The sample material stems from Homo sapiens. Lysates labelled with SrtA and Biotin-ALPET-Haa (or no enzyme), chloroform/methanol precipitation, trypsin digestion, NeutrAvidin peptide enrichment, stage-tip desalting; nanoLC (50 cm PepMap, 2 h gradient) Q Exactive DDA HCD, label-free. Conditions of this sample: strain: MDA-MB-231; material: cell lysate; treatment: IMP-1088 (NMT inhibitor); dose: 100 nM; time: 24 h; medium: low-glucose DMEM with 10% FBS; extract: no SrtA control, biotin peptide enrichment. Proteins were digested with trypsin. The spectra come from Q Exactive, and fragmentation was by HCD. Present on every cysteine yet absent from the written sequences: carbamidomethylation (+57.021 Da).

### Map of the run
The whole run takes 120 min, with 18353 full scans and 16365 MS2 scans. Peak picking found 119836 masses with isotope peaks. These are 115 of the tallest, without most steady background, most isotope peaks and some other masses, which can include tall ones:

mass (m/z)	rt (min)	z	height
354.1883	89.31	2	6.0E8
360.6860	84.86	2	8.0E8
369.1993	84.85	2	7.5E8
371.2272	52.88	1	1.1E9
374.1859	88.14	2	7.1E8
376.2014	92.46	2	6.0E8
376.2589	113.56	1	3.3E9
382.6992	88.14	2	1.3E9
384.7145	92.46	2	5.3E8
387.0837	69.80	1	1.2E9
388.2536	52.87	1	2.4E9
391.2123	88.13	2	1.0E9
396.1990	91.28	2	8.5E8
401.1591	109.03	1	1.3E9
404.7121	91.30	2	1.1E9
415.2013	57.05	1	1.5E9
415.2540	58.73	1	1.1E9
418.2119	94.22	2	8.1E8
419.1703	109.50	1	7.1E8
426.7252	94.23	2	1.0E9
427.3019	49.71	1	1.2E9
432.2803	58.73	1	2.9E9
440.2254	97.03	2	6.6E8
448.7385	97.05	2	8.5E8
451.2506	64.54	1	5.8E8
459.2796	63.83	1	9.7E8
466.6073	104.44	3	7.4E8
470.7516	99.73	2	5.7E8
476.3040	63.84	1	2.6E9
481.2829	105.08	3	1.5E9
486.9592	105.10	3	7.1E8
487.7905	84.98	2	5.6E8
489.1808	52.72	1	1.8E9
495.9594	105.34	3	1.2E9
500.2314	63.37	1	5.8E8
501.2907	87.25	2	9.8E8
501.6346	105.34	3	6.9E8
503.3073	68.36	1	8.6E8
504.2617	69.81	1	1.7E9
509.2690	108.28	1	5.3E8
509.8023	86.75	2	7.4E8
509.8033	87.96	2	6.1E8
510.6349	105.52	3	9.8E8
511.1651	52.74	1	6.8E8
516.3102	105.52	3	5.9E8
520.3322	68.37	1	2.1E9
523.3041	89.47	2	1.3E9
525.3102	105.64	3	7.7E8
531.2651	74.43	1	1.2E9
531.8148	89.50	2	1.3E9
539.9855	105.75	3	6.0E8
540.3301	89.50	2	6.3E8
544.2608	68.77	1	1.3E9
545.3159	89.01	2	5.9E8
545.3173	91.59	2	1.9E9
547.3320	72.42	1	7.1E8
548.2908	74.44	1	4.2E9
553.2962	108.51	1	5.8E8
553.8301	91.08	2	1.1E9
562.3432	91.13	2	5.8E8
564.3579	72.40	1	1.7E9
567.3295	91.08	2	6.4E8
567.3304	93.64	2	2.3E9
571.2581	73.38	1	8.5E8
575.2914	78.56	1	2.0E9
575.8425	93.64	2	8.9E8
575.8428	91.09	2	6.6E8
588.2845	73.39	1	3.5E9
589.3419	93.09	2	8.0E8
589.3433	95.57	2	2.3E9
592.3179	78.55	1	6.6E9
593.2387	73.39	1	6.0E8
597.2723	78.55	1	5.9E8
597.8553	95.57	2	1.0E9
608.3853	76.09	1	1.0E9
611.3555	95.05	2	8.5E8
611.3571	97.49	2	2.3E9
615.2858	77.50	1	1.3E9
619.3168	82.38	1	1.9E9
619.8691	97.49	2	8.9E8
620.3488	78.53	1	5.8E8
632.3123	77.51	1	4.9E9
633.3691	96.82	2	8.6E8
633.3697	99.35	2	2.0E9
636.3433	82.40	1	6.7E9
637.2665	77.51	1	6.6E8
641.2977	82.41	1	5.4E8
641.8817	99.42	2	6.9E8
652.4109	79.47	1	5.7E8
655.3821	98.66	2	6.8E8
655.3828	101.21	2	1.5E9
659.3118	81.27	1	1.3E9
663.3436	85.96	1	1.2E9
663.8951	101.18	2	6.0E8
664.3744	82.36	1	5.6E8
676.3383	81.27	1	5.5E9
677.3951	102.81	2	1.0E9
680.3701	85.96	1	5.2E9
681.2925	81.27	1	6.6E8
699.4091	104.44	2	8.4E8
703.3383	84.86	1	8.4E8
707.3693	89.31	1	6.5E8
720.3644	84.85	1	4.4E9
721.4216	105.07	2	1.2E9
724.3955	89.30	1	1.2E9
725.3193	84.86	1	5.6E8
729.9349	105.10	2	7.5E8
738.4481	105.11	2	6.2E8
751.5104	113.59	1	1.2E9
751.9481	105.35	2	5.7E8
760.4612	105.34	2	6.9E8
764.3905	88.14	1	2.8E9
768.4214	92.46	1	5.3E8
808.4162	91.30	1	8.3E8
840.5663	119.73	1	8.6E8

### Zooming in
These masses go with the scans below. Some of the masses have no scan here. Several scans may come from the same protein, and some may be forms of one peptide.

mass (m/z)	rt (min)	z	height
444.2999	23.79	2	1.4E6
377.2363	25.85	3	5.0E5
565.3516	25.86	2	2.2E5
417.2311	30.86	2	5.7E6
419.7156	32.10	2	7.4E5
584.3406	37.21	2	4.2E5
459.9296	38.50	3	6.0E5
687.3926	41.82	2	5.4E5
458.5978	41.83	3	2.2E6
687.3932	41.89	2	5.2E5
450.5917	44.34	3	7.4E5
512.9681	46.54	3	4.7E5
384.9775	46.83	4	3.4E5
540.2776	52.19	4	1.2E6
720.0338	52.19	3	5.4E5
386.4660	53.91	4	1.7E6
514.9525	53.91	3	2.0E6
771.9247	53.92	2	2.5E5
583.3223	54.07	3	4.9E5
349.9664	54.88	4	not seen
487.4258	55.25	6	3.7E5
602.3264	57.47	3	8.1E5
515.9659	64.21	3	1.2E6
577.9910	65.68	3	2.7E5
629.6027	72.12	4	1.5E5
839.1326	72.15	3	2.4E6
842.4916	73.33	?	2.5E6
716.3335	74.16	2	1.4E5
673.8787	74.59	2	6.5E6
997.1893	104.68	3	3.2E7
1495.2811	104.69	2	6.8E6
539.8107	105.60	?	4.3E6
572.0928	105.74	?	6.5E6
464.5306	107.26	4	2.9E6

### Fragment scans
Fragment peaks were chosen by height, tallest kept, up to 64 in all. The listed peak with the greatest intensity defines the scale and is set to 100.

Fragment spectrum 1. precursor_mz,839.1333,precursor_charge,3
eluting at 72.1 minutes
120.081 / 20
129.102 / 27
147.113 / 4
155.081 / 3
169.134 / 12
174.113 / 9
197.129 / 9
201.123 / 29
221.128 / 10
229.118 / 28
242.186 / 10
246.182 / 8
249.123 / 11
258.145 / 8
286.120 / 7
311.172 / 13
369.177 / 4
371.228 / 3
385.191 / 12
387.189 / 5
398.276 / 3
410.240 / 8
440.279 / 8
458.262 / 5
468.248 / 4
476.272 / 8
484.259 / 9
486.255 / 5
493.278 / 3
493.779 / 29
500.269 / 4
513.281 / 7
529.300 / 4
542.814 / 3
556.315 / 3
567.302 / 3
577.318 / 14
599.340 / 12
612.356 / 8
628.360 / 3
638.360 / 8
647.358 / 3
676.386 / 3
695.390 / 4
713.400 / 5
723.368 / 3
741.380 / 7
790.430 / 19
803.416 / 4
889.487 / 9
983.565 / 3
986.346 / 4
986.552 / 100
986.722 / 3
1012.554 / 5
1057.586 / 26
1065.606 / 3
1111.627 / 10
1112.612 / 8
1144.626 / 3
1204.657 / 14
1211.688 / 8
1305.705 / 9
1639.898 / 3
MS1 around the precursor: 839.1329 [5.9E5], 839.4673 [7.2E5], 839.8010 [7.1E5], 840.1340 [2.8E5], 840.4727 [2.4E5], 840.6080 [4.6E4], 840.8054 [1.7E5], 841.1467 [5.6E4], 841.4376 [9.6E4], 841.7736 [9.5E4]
Interpreted peaks:
- y1, 147.113
- y2, 246.182
- y4, 476.272
- y5, 577.318
- y6, 676.386
- y7, 790.430
- y9, 986.552
- y9^2, 493.779
- y10, 1057.586
- y10^2, 529.300
- y11, 1204.657
- y12, 1305.705
- b2, 229.118
- b4, 387.189
- b5, 486.255
- b6, 599.340
- b10, 1012.554
- b11, 1111.627
- b11^2, 556.315
- y1-18, 129.102
- y4-18, 458.262
- b4-18, 369.177
- b5-18, 468.248
- b13-18^2, 647.358
- a2, 201.123
- PG internal, 155.081
- PV-28 internal, 169.134
- PV internal, 197.129
- TF-28 internal, 221.128
- LK internal, 242.186
- TF internal, 249.123
- TGV internal, 258.145
- PGM internal, 286.120
- PVN internal, 311.172
- TGVL internal, 371.228
- PGMV internal, 385.191
- GVLK internal, 398.276
- PVNV internal, 410.240
- PGMVV internal, 484.259
- imm(F), 120.081
Candidate: VETGVLKPGMVVTFAPVNVTTEVK
Probability: 99%
Close rivals: -
Protein: Elongation factor 1-alpha 1 (EEF1A1, P68104) (or a close relative)

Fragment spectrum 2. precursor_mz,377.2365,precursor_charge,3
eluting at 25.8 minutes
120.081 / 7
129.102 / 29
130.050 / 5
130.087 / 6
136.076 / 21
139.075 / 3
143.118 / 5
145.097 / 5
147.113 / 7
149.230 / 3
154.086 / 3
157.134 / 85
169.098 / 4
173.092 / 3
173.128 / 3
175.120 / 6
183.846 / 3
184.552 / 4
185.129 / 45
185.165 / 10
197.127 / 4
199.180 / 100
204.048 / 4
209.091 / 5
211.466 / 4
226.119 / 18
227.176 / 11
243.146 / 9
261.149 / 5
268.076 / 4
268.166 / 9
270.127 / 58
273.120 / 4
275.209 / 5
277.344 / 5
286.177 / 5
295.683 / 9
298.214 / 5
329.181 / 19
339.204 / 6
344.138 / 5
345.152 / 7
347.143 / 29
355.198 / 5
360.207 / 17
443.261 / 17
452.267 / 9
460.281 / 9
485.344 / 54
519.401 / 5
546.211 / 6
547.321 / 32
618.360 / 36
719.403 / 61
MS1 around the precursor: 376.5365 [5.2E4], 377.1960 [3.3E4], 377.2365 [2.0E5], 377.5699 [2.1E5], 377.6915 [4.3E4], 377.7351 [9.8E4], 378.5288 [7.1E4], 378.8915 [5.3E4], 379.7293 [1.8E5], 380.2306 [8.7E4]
Interpreted peaks:
- y1, 147.113
- y2, 275.209
- y5, 547.321
- y6, 618.360
- y7, 719.403
- y7^2, 360.207
- y9^2, 452.267
- b2, 227.176
- b3, 298.214
- y1-18, 129.102
- y1-17, 130.087
- y4-17, 443.261
- a2, 199.180
- ALT-18 internal, 268.166
- SAN internal, 273.120
- ALT internal, 286.177
Candidate: LIALTASANKK
Probability: 99%
Close rivals: -
Protein: Kinetochore-associated protein 1 (KNTC1, P50748)

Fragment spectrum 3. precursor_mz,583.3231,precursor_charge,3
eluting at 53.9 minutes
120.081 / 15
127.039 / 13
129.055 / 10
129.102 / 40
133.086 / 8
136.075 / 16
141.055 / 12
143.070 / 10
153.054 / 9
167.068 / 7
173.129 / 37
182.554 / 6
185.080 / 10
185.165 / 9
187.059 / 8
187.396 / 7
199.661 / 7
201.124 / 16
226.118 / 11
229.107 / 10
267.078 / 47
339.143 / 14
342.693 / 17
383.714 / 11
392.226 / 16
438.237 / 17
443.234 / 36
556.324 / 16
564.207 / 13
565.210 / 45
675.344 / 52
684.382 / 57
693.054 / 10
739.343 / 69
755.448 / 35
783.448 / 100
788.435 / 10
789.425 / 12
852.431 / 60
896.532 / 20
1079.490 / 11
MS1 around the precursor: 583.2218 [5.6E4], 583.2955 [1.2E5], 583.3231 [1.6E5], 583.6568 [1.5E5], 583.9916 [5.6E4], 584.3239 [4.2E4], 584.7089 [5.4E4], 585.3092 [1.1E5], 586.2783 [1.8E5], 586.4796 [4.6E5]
Interpreted peaks:
- y4, 438.237
- y7, 739.343
- y8, 852.431
- b4, 443.234
- b5, 556.324
- b6, 684.382
- b6^2, 342.693
- b7, 783.448
- b7^2, 392.226
- b8, 896.532
- y1-18, 129.102
- y7-64, 675.344
- y8-64, 788.435
- b7-17^2, 383.714
- a7, 755.448
- imm(F), 120.081
Candidate: TRGQIQVILGPM[Oxidation]FSGK
Probability: 90%
Close rivals: -
Protein: Thymidine kinase, cytosolic (TK1, P04183)

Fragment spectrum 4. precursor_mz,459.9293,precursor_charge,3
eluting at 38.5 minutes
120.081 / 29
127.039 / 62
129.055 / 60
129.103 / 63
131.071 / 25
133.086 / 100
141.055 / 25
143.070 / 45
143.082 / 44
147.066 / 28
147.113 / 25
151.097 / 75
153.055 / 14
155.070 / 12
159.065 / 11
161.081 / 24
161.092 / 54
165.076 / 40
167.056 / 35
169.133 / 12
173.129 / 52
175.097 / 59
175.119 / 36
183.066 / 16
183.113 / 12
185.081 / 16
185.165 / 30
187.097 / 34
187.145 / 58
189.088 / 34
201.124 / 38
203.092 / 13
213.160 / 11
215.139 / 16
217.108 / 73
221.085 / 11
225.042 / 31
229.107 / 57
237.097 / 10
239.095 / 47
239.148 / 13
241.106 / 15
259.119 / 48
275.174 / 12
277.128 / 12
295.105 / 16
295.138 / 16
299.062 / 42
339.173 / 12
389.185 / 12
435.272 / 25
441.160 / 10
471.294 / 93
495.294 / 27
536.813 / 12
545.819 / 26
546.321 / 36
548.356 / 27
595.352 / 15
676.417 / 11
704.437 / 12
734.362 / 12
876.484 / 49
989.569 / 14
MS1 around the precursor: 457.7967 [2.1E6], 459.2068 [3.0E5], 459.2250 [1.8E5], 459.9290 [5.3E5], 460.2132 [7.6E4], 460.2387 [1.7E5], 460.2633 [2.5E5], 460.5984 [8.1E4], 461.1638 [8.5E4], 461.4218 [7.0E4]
Interpreted peaks:
- y1, 147.113
- y2, 275.174
- y4, 471.294
- y8, 989.569
- y8^2, 495.294
- y9^2, 545.819
- y10^2, 595.352
- b2, 189.088
- y1-18, 129.103
- y9-18^2, 536.813
- a2, 161.092
Candidate: STVTLSW[Trp->Kynurenin]KPVQK
Probability: 90%
Close rivals: -
Protein: Apoptosis inhibitor 5 (API5, Q9BZZ5)

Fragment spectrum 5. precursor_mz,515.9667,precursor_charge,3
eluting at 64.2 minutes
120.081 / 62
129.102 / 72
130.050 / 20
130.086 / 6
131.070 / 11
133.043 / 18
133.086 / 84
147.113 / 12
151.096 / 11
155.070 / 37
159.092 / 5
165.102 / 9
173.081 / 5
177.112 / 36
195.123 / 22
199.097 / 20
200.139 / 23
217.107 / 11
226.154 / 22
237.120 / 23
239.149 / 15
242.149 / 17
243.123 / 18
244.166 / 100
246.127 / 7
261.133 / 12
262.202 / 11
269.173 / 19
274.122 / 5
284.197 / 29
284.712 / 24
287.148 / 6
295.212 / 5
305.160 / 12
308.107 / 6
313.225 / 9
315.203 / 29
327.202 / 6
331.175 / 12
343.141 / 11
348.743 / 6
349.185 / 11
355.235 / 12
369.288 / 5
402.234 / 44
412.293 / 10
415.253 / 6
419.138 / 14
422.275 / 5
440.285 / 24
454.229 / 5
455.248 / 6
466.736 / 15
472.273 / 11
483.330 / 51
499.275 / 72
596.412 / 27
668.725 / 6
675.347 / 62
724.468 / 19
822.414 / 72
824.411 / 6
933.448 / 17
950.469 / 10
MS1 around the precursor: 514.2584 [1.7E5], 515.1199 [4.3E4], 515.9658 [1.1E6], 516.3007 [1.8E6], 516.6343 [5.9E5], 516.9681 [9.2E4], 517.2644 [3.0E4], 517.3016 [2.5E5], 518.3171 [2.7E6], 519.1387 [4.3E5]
Interpreted peaks:
- y1, 147.113
- y2, 244.166
- y3, 315.203
- y4, 402.234
- y6, 675.347
- y7, 822.414
- y8, 950.469
- b2, 200.139
- b3, 313.225
- b5, 483.330
- b6, 596.412
- b7, 724.468
- y1-18, 129.102
- y1-17, 130.086
- y2-18, 226.154
- y8-17, 933.448
- y8-18^2, 466.736
- b3-18, 295.212
- b4-17^2, 177.112
- IQ internal, 242.149
- CL-28 internal, 246.127
- CL internal, 274.122
- IGL internal, 284.197
- FC internal, 308.107
- LIQ internal, 355.235
- KIGL internal, 412.293
- imm(F), 120.081
- imm(C(cam)), 133.043
Candidate: AKIGLIQFCLSAPK
Probability: 99%
Close rivals: -
Protein: T-complex protein 1 subunit delta (CCT4, P50991)

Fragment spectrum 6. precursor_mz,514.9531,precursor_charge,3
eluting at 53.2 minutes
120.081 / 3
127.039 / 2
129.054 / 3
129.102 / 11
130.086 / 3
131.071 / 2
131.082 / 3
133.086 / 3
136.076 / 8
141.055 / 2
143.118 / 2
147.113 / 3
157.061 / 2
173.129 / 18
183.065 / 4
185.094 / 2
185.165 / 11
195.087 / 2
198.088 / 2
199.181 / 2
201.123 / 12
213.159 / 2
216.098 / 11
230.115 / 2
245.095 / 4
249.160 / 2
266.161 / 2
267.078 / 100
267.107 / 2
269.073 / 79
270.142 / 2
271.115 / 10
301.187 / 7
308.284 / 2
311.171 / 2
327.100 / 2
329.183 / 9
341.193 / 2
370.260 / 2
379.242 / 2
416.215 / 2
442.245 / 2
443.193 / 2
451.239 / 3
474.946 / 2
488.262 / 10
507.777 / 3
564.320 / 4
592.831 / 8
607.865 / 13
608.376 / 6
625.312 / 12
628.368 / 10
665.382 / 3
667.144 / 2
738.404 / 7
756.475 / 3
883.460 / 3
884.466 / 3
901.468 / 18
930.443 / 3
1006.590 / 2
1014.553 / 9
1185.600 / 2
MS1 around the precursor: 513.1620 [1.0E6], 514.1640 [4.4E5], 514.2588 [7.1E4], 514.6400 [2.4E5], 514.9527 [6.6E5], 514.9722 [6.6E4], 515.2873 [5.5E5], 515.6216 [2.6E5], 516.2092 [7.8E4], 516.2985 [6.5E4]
Interpreted peaks:
- y1, 147.113
- y3, 341.193
- y4, 488.262
- y5, 625.312
- y6, 738.404
- y7, 901.468
- y7^2, 451.239
- y8, 1014.553
- y8^2, 507.777
- y9^2, 564.320
- y10^2, 592.831
- b2, 201.123
- b5, 416.215
- y1-18, 129.102
- y1-17, 130.086
- y2-18, 266.161
- b3-18, 270.142
- a2, 173.129
- SAG-18 internal, 198.088
- SAG internal, 216.098
- SAGL internal, 329.183
- imm(F), 120.081
- imm(Y), 136.076
Candidate: LSSAGLIYLHFGHK
Probability: 99%
Close rivals: -
Protein: MYG1 exonuclease (MYG1, Q9HB07)

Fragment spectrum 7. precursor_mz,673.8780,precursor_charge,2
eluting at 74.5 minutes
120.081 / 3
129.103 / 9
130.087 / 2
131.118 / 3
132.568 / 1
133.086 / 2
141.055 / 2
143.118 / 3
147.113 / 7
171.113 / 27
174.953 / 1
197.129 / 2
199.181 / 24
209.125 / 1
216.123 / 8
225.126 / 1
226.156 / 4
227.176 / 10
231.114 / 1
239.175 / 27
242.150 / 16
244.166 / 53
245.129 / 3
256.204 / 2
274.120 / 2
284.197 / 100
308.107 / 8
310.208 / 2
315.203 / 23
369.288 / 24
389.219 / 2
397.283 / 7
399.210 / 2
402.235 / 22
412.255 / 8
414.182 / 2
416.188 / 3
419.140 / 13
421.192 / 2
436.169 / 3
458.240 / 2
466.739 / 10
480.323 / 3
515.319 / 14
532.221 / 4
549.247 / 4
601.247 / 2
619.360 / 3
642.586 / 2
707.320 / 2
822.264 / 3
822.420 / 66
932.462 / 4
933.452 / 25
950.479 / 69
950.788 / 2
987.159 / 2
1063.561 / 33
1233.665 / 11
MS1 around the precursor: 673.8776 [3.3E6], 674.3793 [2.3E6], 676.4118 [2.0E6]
Compared with scan 5, the neutral mass is about 199.14 Da lighter. Recurring here: that scan's y1, y2, y3, y4, y7 and y8. Moved by the same mass: scan 5's b5 to 284.197 (b3 here), b6 to 397.283 (b4 here).
Interpreted peaks:
- y1, 147.113
- y2, 244.166
- y3, 315.203
- y4, 402.235
- y5, 515.319
- y7, 822.420
- y8, 950.479
- y9, 1063.561
- y11, 1233.665
- b2, 171.113
- b3, 284.197
- b4, 397.283
- y1-18, 129.103
- y1-17, 130.087
- y2-18, 226.156
- y8-18, 932.462
- y8-17, 933.452
- y8-18^2, 466.739
- a2, 143.118
- a3, 256.204
- a4, 369.288
- LI-28 internal, 199.181
- LI internal, 227.176
- IQ internal, 242.150
- CL internal, 274.120
- FC internal, 308.107
- IQF internal, 389.219
- GLIQ internal, 412.255
- FCL internal, 421.192
- QFC internal, 436.169
- IQFC internal, 549.247
- imm(F), 120.081
Candidate: IGLIQFCLSAPK
Probability: 99%
Close rivals: -
Protein: T-complex protein 1 subunit delta (CCT4, P50991)

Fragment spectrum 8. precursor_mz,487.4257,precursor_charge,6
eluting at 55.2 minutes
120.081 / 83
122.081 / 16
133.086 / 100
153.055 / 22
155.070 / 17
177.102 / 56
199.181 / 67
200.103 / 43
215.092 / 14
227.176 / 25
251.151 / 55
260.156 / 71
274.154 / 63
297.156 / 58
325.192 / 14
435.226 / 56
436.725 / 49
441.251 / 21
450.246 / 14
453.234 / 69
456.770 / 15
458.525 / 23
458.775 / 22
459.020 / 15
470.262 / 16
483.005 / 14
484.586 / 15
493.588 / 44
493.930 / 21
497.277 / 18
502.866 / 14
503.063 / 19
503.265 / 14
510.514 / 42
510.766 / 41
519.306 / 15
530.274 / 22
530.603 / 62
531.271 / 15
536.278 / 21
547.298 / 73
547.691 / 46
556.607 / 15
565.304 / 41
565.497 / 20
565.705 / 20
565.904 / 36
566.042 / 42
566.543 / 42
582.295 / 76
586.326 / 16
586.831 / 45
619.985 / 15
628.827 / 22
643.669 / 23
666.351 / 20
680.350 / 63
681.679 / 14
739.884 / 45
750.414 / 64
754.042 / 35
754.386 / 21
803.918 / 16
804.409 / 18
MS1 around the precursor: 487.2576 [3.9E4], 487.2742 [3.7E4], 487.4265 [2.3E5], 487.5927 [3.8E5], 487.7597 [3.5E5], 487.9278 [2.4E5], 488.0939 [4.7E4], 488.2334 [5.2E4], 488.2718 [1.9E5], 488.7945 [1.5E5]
Interpreted peaks:
- y10^2, 586.326
- y11^2, 666.351
- y12^2, 739.884
- y12^3, 493.588
- y13^2, 803.918
- y13^3, 536.278
- y19^3, 754.042
- b3, 297.156
- b5, 547.298
- b5^2, 274.154
- b14^3, 530.274
- a5, 519.306
- parent-17^6, 484.586
- AQLH internal, 450.246
- imm(F), 120.081
Candidate: PAQLHIGFQALHQFCAQHGRPPRPR
Probability: 90%
Close rivals: -
Protein: Ubiquitin-like modifier-activating enzyme 1 (UBA1, P22314)

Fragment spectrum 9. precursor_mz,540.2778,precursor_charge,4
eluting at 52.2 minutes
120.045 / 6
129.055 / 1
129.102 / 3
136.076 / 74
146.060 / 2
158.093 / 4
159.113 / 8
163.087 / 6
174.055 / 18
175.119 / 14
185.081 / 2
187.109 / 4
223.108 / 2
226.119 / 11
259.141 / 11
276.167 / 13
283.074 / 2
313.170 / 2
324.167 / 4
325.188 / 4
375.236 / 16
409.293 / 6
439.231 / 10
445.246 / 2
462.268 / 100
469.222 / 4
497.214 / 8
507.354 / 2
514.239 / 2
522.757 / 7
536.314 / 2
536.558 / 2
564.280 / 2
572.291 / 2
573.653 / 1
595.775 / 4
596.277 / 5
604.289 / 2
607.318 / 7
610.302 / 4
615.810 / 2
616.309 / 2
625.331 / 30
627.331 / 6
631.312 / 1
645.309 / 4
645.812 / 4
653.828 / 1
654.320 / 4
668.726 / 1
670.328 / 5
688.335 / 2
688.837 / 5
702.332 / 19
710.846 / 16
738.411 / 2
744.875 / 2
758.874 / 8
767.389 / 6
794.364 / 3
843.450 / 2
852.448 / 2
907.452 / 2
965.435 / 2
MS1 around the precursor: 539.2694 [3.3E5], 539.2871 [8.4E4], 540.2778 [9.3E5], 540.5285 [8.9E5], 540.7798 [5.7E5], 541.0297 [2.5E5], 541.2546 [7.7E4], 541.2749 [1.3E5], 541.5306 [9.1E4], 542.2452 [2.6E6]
Interpreted peaks:
- y1, 175.119
- y2, 276.167
- y3, 375.236
- y4, 462.268
- y5, 625.331
- y5^2, 313.170
- y6, 738.411
- b4, 514.239
- b5, 627.331
- b10^2, 604.289
- b11^2, 653.828
- b12^2, 710.846
- b13^2, 767.389
- y1-17, 158.093
- y2-17, 259.141
- y4-17, 445.246
- y5-18, 607.318
- b10-17^2, 595.775
- b11-17^2, 645.309
- b12-17^2, 702.332
- b13-17^2, 758.874
- a1, 163.087
- SV-28 internal, 159.113
- SV internal, 187.109
- PQ internal, 226.119
- SVH internal, 324.167
- PQV internal, 325.188
- PQVN internal, 439.231
- HIAM[Oxidation] internal, 469.222
- imm(Y), 136.076
- b10-17^2 iso1, 596.277
- b11-17^2 iso1, 645.812
Candidate: W[Trp->Kynurenin]SVHIAM[Oxidation]HPQVNIYSVTR
Probability: 85%
Close rivals: -
Protein: Fascin (FSCN1, Q16658)

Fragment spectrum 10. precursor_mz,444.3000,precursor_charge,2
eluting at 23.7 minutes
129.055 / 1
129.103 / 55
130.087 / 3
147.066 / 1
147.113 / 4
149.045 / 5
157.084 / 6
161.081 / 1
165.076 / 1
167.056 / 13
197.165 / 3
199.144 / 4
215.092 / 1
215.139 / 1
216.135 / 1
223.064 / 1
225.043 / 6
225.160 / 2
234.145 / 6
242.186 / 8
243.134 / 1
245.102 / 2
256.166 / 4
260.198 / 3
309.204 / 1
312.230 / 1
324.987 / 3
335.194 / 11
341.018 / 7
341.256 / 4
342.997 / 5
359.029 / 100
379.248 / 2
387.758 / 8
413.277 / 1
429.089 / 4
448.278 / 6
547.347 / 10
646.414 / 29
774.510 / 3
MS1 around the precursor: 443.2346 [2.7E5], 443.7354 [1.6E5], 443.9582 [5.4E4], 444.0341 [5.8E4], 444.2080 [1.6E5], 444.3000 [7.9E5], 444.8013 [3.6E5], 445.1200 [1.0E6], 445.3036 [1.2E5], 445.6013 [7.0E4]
Interpreted peaks:
- y1, 147.113
- y2, 234.145
- y3, 335.194
- y4, 448.278
- y5, 547.347
- y6, 646.414
- y7, 774.510
- y7^2, 387.758
- b2, 242.186
- b3, 341.256
- y1-18, 129.103
- y1-17, 130.087
- y2-18, 216.135
- y7-17^2, 379.248
- b2-17, 225.160
- VVI internal, 312.230
- VVIT internal, 413.277
Candidate: LKVVITSK
Probability: 99%
Close rivals: -
Protein: 1,4-alpha-glucan-branching enzyme (GBE1, Q04446)

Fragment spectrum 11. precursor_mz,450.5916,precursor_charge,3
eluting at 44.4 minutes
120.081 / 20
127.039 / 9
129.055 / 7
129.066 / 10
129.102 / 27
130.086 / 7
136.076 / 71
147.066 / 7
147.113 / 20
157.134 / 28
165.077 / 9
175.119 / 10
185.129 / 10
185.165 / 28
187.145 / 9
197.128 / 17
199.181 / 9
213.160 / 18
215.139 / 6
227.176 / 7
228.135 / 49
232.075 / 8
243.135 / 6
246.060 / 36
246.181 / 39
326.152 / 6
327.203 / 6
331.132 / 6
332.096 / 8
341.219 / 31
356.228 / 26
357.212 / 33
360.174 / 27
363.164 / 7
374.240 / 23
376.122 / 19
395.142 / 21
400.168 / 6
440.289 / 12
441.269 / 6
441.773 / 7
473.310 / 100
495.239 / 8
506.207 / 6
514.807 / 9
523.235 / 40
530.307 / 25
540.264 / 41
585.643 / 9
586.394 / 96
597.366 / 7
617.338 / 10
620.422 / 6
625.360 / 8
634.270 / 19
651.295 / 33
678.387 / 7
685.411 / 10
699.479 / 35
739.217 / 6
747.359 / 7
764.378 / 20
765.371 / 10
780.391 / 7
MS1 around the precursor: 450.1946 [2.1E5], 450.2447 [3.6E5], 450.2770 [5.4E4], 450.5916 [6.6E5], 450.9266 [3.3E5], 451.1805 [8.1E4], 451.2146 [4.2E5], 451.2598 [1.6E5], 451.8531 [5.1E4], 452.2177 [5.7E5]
Interpreted peaks:
- y1, 147.113
- y2, 246.181
- y3, 374.240
- y4, 473.310
- y5, 586.394
- y6, 699.479
- b3, 360.174
- b4, 523.235
- b5, 651.295
- b5^2, 326.152
- b6, 764.378
- y1-18, 129.102
- y1-17, 130.086
- y3-18, 356.228
- y3-17, 357.212
- b4-17, 506.207
- b5-17, 634.270
- b6-17, 747.359
- a4, 495.239
- LV-28 internal, 185.165
- IL-28 internal, 199.181
- LV internal, 213.160
- IL internal, 227.176
- VQ internal, 228.135
- CA internal, 232.075
- VQV internal, 327.203
- LVQ internal, 341.219
- CAY internal, 395.142
- LVQV internal, 440.289
- imm(Y), 136.076
Candidate: KCAYQILVQVK
Probability: 99%
Close rivals: -
Protein: Serine/threonine-protein phosphatase 5 (PPP5C, P53041)

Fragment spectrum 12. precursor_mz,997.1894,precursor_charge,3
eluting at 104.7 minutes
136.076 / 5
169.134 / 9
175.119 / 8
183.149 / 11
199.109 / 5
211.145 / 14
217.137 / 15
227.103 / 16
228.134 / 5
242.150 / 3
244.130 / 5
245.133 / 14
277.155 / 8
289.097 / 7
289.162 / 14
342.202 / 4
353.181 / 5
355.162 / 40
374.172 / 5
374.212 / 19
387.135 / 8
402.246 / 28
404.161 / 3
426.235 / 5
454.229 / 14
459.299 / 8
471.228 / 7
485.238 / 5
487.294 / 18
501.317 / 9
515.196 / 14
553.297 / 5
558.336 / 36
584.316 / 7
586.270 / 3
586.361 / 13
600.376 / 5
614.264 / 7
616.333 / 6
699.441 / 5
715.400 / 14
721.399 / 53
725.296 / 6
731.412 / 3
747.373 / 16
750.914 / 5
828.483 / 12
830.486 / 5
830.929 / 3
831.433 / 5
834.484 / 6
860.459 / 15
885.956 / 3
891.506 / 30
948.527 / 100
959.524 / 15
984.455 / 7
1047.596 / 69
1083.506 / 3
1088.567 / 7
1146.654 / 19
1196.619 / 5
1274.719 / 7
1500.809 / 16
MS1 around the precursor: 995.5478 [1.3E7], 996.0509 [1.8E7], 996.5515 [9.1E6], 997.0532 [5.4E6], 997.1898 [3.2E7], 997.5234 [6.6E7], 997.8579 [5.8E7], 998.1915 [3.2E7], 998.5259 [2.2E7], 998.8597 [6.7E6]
Interpreted peaks:
- y1, 175.119
- y2, 289.162
- y3, 402.246
- y4, 501.317
- y5, 558.336
- y6, 721.399
- y7, 834.484
- y8, 891.506
- y9, 948.527
- y10, 1047.596
- y11, 1146.654
- y12, 1274.719
- y14, 1500.809
- y14^2, 750.914
- y15^2, 830.929
- b2, 245.133
- b3, 374.172
- b4, 471.228
- b5, 584.316
- b6, 747.373
- b7, 860.459
- b8, 959.524
- b9, 1088.567
- y16-18^2, 885.956
- a2, 217.137
- PI-28 internal, 183.149
- EP-28 internal, 199.109
- PI internal, 211.145
- EP internal, 227.103
- QV internal, 228.134
- IQ internal, 242.150
- IY internal, 277.155
- QC internal, 289.097
- LVE internal, 342.202
- PEQ internal, 355.162
- CPE internal, 387.135
- PEQV internal, 454.229
- PIYL internal, 487.294
- QCPE internal, 515.196
- PEQVV internal, 553.297
- PIYLV internal, 586.361
- PIYLVE internal, 715.400
- imm(Y), 136.076
- y15^2 iso1, 831.433
Candidate: LMEPIYLVEIQCPEQVVGGIYGVLNR
Probability: 99%
Close rivals: -
Protein: Elongation factor 2 (EEF2, P13639)

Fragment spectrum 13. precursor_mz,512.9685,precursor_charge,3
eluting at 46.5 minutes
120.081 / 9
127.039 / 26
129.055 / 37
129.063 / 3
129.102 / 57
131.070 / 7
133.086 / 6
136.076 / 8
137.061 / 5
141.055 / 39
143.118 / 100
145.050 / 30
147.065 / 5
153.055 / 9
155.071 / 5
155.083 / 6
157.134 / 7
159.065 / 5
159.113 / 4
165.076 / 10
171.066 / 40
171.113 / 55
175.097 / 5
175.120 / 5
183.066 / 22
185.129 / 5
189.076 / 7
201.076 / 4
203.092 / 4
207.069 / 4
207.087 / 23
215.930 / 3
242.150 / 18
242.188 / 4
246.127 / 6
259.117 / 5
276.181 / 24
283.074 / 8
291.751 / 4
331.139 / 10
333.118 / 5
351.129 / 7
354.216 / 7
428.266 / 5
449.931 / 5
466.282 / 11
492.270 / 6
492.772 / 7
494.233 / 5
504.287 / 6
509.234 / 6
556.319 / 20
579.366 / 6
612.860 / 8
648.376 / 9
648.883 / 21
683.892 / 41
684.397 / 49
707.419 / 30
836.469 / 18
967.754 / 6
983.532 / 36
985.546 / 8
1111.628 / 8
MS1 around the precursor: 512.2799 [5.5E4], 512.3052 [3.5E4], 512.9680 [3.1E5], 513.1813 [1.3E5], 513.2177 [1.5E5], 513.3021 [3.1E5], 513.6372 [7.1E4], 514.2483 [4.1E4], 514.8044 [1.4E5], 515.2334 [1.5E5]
Interpreted peaks:
- y3, 466.282
- y4, 579.366
- y6, 707.419
- y6^2, 354.216
- y7, 836.469
- y8, 983.532
- y8^2, 492.270
- y9, 1111.628
- y9^2, 556.319
- y10^2, 612.860
- y11^2, 648.376
- y12^2, 683.892
- b2, 171.113
- b3, 242.150
- y1-18, 129.102
- a2, 143.118
- LA-28 internal, 157.134
- LA internal, 185.129
- IK internal, 242.188
- imm(F), 120.081
- imm(Y), 136.076
- y8^2 iso1, 492.772
- y12^2 iso1, 684.397
Candidate: GLAAIKFEGAIYRK
Probability: 99%
Close rivals: -
Protein: Trifunctional purine biosynthetic protein adenosine-3 (GART, P22102)

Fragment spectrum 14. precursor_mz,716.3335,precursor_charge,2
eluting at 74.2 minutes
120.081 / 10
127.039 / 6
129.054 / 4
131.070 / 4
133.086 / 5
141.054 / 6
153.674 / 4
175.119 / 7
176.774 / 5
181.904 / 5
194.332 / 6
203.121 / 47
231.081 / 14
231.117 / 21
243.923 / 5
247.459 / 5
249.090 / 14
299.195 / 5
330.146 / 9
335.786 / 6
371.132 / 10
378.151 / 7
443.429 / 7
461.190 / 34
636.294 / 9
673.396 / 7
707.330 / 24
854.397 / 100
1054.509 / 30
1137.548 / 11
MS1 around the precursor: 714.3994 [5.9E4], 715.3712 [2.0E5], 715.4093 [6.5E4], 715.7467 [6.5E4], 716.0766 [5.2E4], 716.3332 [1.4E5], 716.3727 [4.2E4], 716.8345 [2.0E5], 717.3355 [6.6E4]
Interpreted peaks:
- y1, 175.119
- y5, 636.294
- y6, 707.330
- y7, 854.397
- y9, 1054.509
- b2, 231.117
- b3, 378.151
- y10-64, 1137.548
- b4-18, 461.190
- a2, 203.121
- M[Oxidation]T-18 internal, 231.081
- M[Oxidation]T internal, 249.090
- imm(F), 120.081
Candidate: MVM[Oxidation]TVFACLMGR
Probability: 98%
Close rivals: -
Protein: Plastin-3 (PLS3, P13797)

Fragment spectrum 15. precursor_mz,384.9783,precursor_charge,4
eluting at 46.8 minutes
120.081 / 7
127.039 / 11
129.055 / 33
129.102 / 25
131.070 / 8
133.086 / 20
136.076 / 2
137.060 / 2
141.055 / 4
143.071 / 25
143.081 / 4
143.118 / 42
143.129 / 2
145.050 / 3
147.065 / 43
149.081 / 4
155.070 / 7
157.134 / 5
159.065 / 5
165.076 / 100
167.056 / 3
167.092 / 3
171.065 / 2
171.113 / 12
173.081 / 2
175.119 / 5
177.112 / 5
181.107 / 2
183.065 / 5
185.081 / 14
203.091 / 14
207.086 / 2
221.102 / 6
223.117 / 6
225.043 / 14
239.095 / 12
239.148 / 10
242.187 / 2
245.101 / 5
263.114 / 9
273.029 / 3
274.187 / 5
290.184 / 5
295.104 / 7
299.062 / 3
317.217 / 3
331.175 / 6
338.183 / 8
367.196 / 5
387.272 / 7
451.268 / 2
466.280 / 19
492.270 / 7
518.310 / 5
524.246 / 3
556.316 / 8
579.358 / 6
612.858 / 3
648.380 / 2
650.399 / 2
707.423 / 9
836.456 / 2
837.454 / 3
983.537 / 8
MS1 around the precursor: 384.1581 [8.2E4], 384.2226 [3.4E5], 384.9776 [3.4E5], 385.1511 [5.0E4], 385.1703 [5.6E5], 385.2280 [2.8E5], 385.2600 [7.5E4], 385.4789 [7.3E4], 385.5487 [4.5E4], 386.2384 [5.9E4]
Same neutral mass as scan 13, in a different charge state and at about the same time. Recurring here: scan 13's y4, y6, y7, y8, y8^2, y9^2, y10^2 and y11^2.
Interpreted peaks:
- y3, 466.280
- y4, 579.358
- y4^2, 290.184
- y5, 650.399
- y6, 707.423
- y7, 836.456
- y8, 983.537
- y8^2, 492.270
- y9^2, 556.316
- y10^2, 612.858
- y11^2, 648.380
- b2, 171.113
- y1-18, 129.102
- a2, 143.118
- imm(F), 120.081
- imm(Y), 136.076
- y7 iso1, 837.454
Candidate: GLAAIKFEGAIYRK
Probability: 99%
Close rivals: -
Protein: Trifunctional purine biosynthetic protein adenosine-3 (GART, P22102)

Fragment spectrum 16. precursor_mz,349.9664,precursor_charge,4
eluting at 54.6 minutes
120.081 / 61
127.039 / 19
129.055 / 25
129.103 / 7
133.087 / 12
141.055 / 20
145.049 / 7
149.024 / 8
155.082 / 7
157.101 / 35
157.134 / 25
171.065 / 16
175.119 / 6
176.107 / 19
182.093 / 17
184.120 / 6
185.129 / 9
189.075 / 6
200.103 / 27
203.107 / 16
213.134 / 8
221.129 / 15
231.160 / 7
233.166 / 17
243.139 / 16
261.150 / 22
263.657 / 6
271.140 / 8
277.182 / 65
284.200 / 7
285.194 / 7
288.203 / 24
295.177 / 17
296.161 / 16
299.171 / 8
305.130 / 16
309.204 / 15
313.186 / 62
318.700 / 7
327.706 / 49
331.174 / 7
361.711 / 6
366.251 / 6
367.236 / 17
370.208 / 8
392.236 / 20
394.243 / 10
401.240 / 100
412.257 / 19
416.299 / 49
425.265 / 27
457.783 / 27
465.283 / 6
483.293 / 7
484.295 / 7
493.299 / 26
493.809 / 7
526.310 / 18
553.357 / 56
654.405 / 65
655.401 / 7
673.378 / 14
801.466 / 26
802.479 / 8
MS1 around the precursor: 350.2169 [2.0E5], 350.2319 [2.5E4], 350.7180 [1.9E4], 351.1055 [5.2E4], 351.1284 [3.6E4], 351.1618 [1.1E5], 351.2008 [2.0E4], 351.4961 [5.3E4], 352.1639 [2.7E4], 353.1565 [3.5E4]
Interpreted peaks:
- y3, 416.299
- y4, 553.357
- y4^2, 277.182
- y5, 654.405
- y5^2, 327.706
- y6, 801.466
- y6^2, 401.240
- y7^2, 457.783
- y8^2, 493.299
- b2, 200.103
- b3, 313.186
- b4, 412.257
- b5, 483.293
- y1-18, 129.103
- y5-18^2, 318.700
- y6-18^2, 392.236
- y8-18^2, 484.295
- b2-18, 182.093
- b3-18, 295.177
- b3-17, 296.161
- b4-18, 394.243
- b5-18, 465.283
- a3, 285.194
- AL-28 internal, 157.134
- AL internal, 185.129
- ALV internal, 284.200
- imm(F), 120.081
Candidate: QALVAIFTHLRK
Probability: 99%
Close rivals: -
Protein: Cytoplasmic dynein 1 heavy chain 1 (DYNC1H1, Q14204)

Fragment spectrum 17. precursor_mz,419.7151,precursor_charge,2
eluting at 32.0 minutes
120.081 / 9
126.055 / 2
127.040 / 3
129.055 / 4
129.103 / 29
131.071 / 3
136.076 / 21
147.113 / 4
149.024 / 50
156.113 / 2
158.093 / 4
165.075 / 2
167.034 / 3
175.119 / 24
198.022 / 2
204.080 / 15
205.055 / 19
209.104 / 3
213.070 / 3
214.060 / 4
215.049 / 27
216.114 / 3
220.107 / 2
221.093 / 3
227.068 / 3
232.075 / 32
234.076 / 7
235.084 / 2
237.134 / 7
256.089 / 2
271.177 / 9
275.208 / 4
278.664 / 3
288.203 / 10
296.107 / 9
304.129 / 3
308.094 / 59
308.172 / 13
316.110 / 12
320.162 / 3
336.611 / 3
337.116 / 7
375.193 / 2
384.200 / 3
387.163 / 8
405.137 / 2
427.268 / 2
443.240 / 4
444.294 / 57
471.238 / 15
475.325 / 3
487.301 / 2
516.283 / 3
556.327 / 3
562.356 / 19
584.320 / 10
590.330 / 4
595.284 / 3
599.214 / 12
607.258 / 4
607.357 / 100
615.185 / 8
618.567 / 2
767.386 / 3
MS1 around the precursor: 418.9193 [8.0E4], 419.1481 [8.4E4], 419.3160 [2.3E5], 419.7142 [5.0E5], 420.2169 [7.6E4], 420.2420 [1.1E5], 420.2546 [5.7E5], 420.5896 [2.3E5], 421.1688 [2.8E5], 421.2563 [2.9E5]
Interpreted peaks:
- y1, 175.119
- y2, 288.203
- y4, 444.294
- y5, 607.357
- y6, 767.386
- y6^2, 384.200
- b2, 232.075
- y1-17, 158.093
- y2-17, 271.177
- y4-17, 427.268
- y5-17, 590.330
- a2, 204.080
- YG internal, 221.093
- YGV internal, 320.162
- imm(Y), 136.076
Candidate: ACYGVLR
Probability: 99%
Close rivals: -
Protein: Small ribosomal subunit protein uS3 (RPS3, P23396)
Probable second peptide in the scan: VHAYIISSLKK/3 at m/z 420.26, with y1 147.113, b2 237.134, y2 275.208, b3 308.172, b4 471.238, y4 475.325, y5 562.356, b5 584.320

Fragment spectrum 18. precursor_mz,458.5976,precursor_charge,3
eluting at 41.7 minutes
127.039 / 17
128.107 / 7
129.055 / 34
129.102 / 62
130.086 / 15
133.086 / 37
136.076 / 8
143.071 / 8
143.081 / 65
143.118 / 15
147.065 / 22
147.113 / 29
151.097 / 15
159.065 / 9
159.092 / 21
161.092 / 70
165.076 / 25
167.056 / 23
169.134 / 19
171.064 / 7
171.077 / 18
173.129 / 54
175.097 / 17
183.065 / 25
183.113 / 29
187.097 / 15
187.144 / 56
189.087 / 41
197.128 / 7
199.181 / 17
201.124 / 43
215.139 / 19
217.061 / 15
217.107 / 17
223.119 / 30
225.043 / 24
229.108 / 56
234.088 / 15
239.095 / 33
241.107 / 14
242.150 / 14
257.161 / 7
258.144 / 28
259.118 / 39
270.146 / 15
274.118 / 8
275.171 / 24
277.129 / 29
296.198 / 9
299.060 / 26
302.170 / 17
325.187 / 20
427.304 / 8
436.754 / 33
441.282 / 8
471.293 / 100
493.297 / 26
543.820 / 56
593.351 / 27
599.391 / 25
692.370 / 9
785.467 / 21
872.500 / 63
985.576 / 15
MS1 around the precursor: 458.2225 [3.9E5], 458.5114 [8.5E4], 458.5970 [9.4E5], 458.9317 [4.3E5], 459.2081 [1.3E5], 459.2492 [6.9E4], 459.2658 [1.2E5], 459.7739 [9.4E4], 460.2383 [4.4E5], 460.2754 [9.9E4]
Compared with scan 4, the neutral mass is about 4.00 Da lighter. The peaks in common include that scan's b2, y1, y2 and y4. Shifted by that mass, divided by the ion's charge: scan 4's y8 to 985.576, y8^2 to 493.297, y9^2 to 543.820, y10^2 to 593.351.
Interpreted peaks:
- y1, 147.113
- y2, 275.171
- y4, 471.293
- y5, 599.391
- y6, 785.467
- y7, 872.500
- y7^2, 436.754
- y8, 985.576
- y8^2, 493.297
- y9^2, 543.820
- y10^2, 593.351
- b2, 189.087
- y1-18, 129.102
- y1-17, 130.086
- y2-18, 257.161
- y2-17, 258.144
- b2-18, 171.077
- b3-18, 270.146
- a2, 161.092
- TVT internal, 302.170
- PVQ internal, 325.187
- imm(W), 159.092
Candidate: STVTLSWKPVQK
Probability: 99%
Close rivals: -
Protein: Apoptosis inhibitor 5 (API5, Q9BZZ5)

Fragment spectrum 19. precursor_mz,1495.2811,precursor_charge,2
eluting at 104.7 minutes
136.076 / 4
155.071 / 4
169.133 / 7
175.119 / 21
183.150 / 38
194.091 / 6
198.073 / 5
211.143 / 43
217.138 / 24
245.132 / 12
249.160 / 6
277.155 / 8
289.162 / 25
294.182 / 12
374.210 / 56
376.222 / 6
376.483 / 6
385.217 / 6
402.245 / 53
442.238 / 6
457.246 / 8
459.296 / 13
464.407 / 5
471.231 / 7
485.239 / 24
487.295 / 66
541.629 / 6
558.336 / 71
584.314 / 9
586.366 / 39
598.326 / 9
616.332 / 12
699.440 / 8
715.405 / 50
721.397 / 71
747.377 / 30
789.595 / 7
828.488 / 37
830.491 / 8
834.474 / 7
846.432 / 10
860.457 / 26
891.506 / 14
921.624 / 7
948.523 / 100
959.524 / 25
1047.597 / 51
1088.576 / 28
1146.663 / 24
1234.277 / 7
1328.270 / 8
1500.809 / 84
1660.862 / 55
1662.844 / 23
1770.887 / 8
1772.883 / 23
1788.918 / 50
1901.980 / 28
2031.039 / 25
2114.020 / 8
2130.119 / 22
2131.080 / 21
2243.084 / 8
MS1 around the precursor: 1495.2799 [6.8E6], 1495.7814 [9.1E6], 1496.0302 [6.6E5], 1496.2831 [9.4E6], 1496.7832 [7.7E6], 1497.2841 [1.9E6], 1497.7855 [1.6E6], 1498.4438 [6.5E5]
Same neutral mass as scan 12, at another charge and at about the same time. Recurring here: that scan's y5, y6, y7, y8, y9, y10, y11 and y14.
Interpreted peaks:
- y1, 175.119
- y2, 289.162
- y3, 402.245
- y5, 558.336
- y6, 721.397
- y7, 834.474
- y8, 891.506
- y9, 948.523
- y10, 1047.597
- y11, 1146.663
- y14, 1500.809
- y15, 1660.862
- y16, 1788.918
- y17, 1901.980
- y18, 2031.039
- y19, 2130.119
- b2, 245.132
- b4, 471.231
- b5, 584.314
- b6, 747.377
- b7, 860.457
- b8, 959.524
- b9, 1088.576
- y3-17, 385.217
- y16-18, 1770.887
- a2, 217.138
- PI-28 internal, 183.150
- PI internal, 211.143
- IY-28 internal, 249.160
- IY internal, 277.155
- PIY internal, 374.210
- YLV internal, 376.222
- PIYL internal, 487.295
- PIYLVE internal, 715.405
- imm(Y), 136.076
Candidate: LMEPIYLVEIQCPEQVVGGIYGVLNR
Probability: 99%
Close rivals: -
Protein: Elongation factor 2 (EEF2, P13639)

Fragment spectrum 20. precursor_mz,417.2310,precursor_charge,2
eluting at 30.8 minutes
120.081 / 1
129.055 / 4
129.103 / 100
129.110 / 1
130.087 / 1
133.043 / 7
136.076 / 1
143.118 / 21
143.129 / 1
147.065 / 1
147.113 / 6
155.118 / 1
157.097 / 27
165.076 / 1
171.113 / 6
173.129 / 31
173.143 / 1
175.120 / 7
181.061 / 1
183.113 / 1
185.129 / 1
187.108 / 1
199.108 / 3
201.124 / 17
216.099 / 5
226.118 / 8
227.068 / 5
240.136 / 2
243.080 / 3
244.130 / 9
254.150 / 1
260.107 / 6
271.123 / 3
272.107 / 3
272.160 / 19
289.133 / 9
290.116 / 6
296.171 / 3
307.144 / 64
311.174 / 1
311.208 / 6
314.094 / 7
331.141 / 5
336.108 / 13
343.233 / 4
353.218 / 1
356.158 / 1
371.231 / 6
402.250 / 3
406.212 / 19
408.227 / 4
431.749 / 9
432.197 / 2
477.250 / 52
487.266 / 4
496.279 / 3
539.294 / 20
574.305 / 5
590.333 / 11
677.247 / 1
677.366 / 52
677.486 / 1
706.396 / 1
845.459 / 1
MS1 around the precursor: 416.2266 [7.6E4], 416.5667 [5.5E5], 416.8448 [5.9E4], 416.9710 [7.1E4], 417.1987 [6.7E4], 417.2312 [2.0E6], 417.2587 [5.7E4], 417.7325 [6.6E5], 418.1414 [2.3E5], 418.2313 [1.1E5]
Interpreted peaks:
- y1, 147.113
- y2, 307.144
- y3, 406.212
- y1-18, 129.103
- y1-17, 130.087
- y2-18, 289.133
- y2-17, 290.116
- b2-18, 240.136
- parent-18^2, 408.227
- imm(C(cam)), 133.043
Candidate: KEGIVCK
Probability: 75%
Close rivals: -
Protein: Coiled-coil domain-containing protein 80 (CCDC80, Q76M96), if the peptide is right

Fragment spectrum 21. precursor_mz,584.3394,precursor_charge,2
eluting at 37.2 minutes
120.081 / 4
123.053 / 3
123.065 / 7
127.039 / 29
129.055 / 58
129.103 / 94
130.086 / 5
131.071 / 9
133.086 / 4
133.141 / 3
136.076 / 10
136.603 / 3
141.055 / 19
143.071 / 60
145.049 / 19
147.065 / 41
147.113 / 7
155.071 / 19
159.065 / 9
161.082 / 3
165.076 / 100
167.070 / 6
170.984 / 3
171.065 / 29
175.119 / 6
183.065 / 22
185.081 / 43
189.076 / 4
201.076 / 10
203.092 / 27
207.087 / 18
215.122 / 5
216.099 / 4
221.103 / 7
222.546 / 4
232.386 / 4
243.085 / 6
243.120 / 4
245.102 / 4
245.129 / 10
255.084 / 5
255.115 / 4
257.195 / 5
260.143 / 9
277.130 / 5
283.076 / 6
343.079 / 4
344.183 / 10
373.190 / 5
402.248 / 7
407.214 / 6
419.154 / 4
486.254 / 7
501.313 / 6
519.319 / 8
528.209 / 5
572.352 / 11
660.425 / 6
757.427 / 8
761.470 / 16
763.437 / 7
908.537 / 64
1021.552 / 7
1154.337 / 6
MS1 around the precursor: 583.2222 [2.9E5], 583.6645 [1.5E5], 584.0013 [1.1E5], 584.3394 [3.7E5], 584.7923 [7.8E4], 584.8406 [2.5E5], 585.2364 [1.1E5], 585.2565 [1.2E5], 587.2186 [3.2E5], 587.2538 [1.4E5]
Interpreted peaks:
- y1, 147.113
- y5, 660.425
- y6, 761.470
- y7, 908.537
- b2, 260.143
- b3, 407.214
- b8, 1021.552
- y1-18, 129.103
- y1-17, 130.086
- b2-17, 243.120
- imm(F), 120.081
Candidate: MKFTRPLFK
Probability: 90%
Close rivals: -
Protein: Leukotriene A-4 hydrolase (LTA4H, P09960)

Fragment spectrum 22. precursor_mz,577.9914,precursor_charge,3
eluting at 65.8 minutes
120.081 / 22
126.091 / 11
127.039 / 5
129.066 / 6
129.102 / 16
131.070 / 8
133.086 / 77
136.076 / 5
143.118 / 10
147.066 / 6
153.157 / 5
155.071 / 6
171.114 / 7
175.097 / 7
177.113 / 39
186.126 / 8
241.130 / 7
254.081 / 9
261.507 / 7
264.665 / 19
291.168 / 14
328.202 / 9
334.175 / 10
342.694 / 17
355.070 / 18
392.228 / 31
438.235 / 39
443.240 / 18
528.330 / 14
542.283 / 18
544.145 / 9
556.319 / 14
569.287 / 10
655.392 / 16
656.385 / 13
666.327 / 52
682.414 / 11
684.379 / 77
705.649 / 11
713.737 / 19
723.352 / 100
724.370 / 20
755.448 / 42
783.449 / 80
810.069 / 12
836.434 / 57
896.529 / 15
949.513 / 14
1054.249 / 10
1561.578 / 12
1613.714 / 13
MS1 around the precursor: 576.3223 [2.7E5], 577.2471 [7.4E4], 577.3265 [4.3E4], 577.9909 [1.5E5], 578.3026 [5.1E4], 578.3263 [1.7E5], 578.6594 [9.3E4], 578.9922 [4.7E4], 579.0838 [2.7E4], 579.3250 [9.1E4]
Against scan 3, this peptide measures about 16.00 Da lighter. Shared peaks include scan 3's b4, b5, b6, b6^2, b7, b7^2, b8 and y4. Shifted by that mass: scan 3's y7 to 723.352, y8 to 836.434.
Interpreted peaks:
- y3, 291.168
- y4, 438.235
- y6, 666.327
- y7, 723.352
- y8, 836.434
- y9, 949.513
- b4, 443.240
- b5, 556.319
- b6, 684.379
- b6^2, 342.694
- b7, 783.449
- b7^2, 392.228
- b8, 896.529
- y1-18, 129.102
- b2-17, 241.130
- b6-17^2, 334.175
- a5, 528.330
- a6, 656.385
- a7, 755.448
- LG-28 internal, 143.118
- LG internal, 171.114
- imm(F), 120.081
Candidate: TRGQIQVILGPMFSGK
Probability: 99%
Close rivals: -
Protein: Thymidine kinase, cytosolic (TK1, P04183)

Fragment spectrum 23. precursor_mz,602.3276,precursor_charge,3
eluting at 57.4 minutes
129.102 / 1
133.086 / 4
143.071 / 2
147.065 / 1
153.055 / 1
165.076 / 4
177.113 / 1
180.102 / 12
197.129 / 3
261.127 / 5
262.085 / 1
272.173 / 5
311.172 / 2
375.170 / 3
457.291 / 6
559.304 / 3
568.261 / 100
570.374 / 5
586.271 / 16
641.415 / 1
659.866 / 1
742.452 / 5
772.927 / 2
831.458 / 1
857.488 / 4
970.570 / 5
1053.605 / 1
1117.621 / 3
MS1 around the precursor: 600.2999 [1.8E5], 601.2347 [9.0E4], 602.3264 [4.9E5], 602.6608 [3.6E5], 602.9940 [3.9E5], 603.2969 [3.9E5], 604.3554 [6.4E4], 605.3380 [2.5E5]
Interpreted peaks:
- y2, 272.173
- y4, 457.291
- y5, 570.374
- y6, 641.415
- y7, 742.452
- y8, 857.488
- y9, 970.570
- y10, 1117.621
- y10^2, 559.304
- y14^2, 772.927
- b2, 261.127
- b3, 375.170
- y10-64, 1053.605
- b2-64, 197.129
- b3-64, 311.172
Candidate: IM[Oxidation]NLTVM[Oxidation]LDTALGKPR
Probability: 99%
Close rivals: -
Protein: NudC domain-containing protein 1 (NUDCD1, Q96RS6)

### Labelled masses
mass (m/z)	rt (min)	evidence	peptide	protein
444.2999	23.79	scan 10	LKVVITSK	GBE1
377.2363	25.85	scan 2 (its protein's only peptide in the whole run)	LIALTASANKK	KNTC1 (rests on one peptide)
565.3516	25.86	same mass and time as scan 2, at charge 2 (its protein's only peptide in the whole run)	LIALTASANKK	KNTC1 (rests on one peptide)
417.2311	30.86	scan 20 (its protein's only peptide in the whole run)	KEGIVCK (uncertain)	CCDC80, if the peptide is right (rests on one peptide)
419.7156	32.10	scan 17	ACYGVLR	RPS3
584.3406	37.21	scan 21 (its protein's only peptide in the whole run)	MKFTRPLFK	LTA4H (rests on one peptide)
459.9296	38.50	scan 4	STVTLSW[Trp->Kynurenin]KPVQK	API5
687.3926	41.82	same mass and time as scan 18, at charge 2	STVTLSWKPVQK	API5
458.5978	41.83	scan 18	STVTLSWKPVQK	API5
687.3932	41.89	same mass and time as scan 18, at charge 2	STVTLSWKPVQK	API5
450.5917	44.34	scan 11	KCAYQILVQVK	PPP5C
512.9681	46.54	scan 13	GLAAIKFEGAIYRK	GART
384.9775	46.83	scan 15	GLAAIKFEGAIYRK	GART
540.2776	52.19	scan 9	W[Trp->Kynurenin]SVHIAM[Oxidation]HPQVNIYSVTR	FSCN1
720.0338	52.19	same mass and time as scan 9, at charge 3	W[Trp->Kynurenin]SVHIAM[Oxidation]HPQVNIYSVTR	FSCN1
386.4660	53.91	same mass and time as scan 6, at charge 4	LSSAGLIYLHFGHK	MYG1
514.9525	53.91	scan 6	LSSAGLIYLHFGHK	MYG1
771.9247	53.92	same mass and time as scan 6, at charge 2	LSSAGLIYLHFGHK	MYG1
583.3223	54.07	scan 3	TRGQIQVILGPM[Oxidation]FSGK	TK1
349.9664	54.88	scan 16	QALVAIFTHLRK	DYNC1H1
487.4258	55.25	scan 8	PAQLHIGFQALHQFCAQHGRPPRPR	UBA1
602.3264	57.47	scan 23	IM[Oxidation]NLTVM[Oxidation]LDTALGKPR	NUDCD1
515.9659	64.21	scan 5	AKIGLIQFCLSAPK	CCT4
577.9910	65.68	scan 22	TRGQIQVILGPMFSGK	TK1
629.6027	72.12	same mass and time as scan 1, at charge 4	VETGVLKPGMVVTFAPVNVTTEVK	EEF1A1 (or a close relative)
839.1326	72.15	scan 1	VETGVLKPGMVVTFAPVNVTTEVK	EEF1A1 (or a close relative)
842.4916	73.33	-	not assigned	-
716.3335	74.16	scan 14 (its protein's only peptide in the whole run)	MVM[Oxidation]TVFACLMGR	PLS3 (rests on one peptide)
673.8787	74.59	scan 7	IGLIQFCLSAPK	CCT4
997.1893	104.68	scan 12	LMEPIYLVEIQCPEQVVGGIYGVLNR	EEF2
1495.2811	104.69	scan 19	LMEPIYLVEIQCPEQVVGGIYGVLNR	EEF2
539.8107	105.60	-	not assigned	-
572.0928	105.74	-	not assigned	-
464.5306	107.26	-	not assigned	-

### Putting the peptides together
- Scans 5 and 7: 2 peptides of T-complex protein 1 subunit delta (CCT4, P50991). These scans cover residues 244-257 of its 539 residues.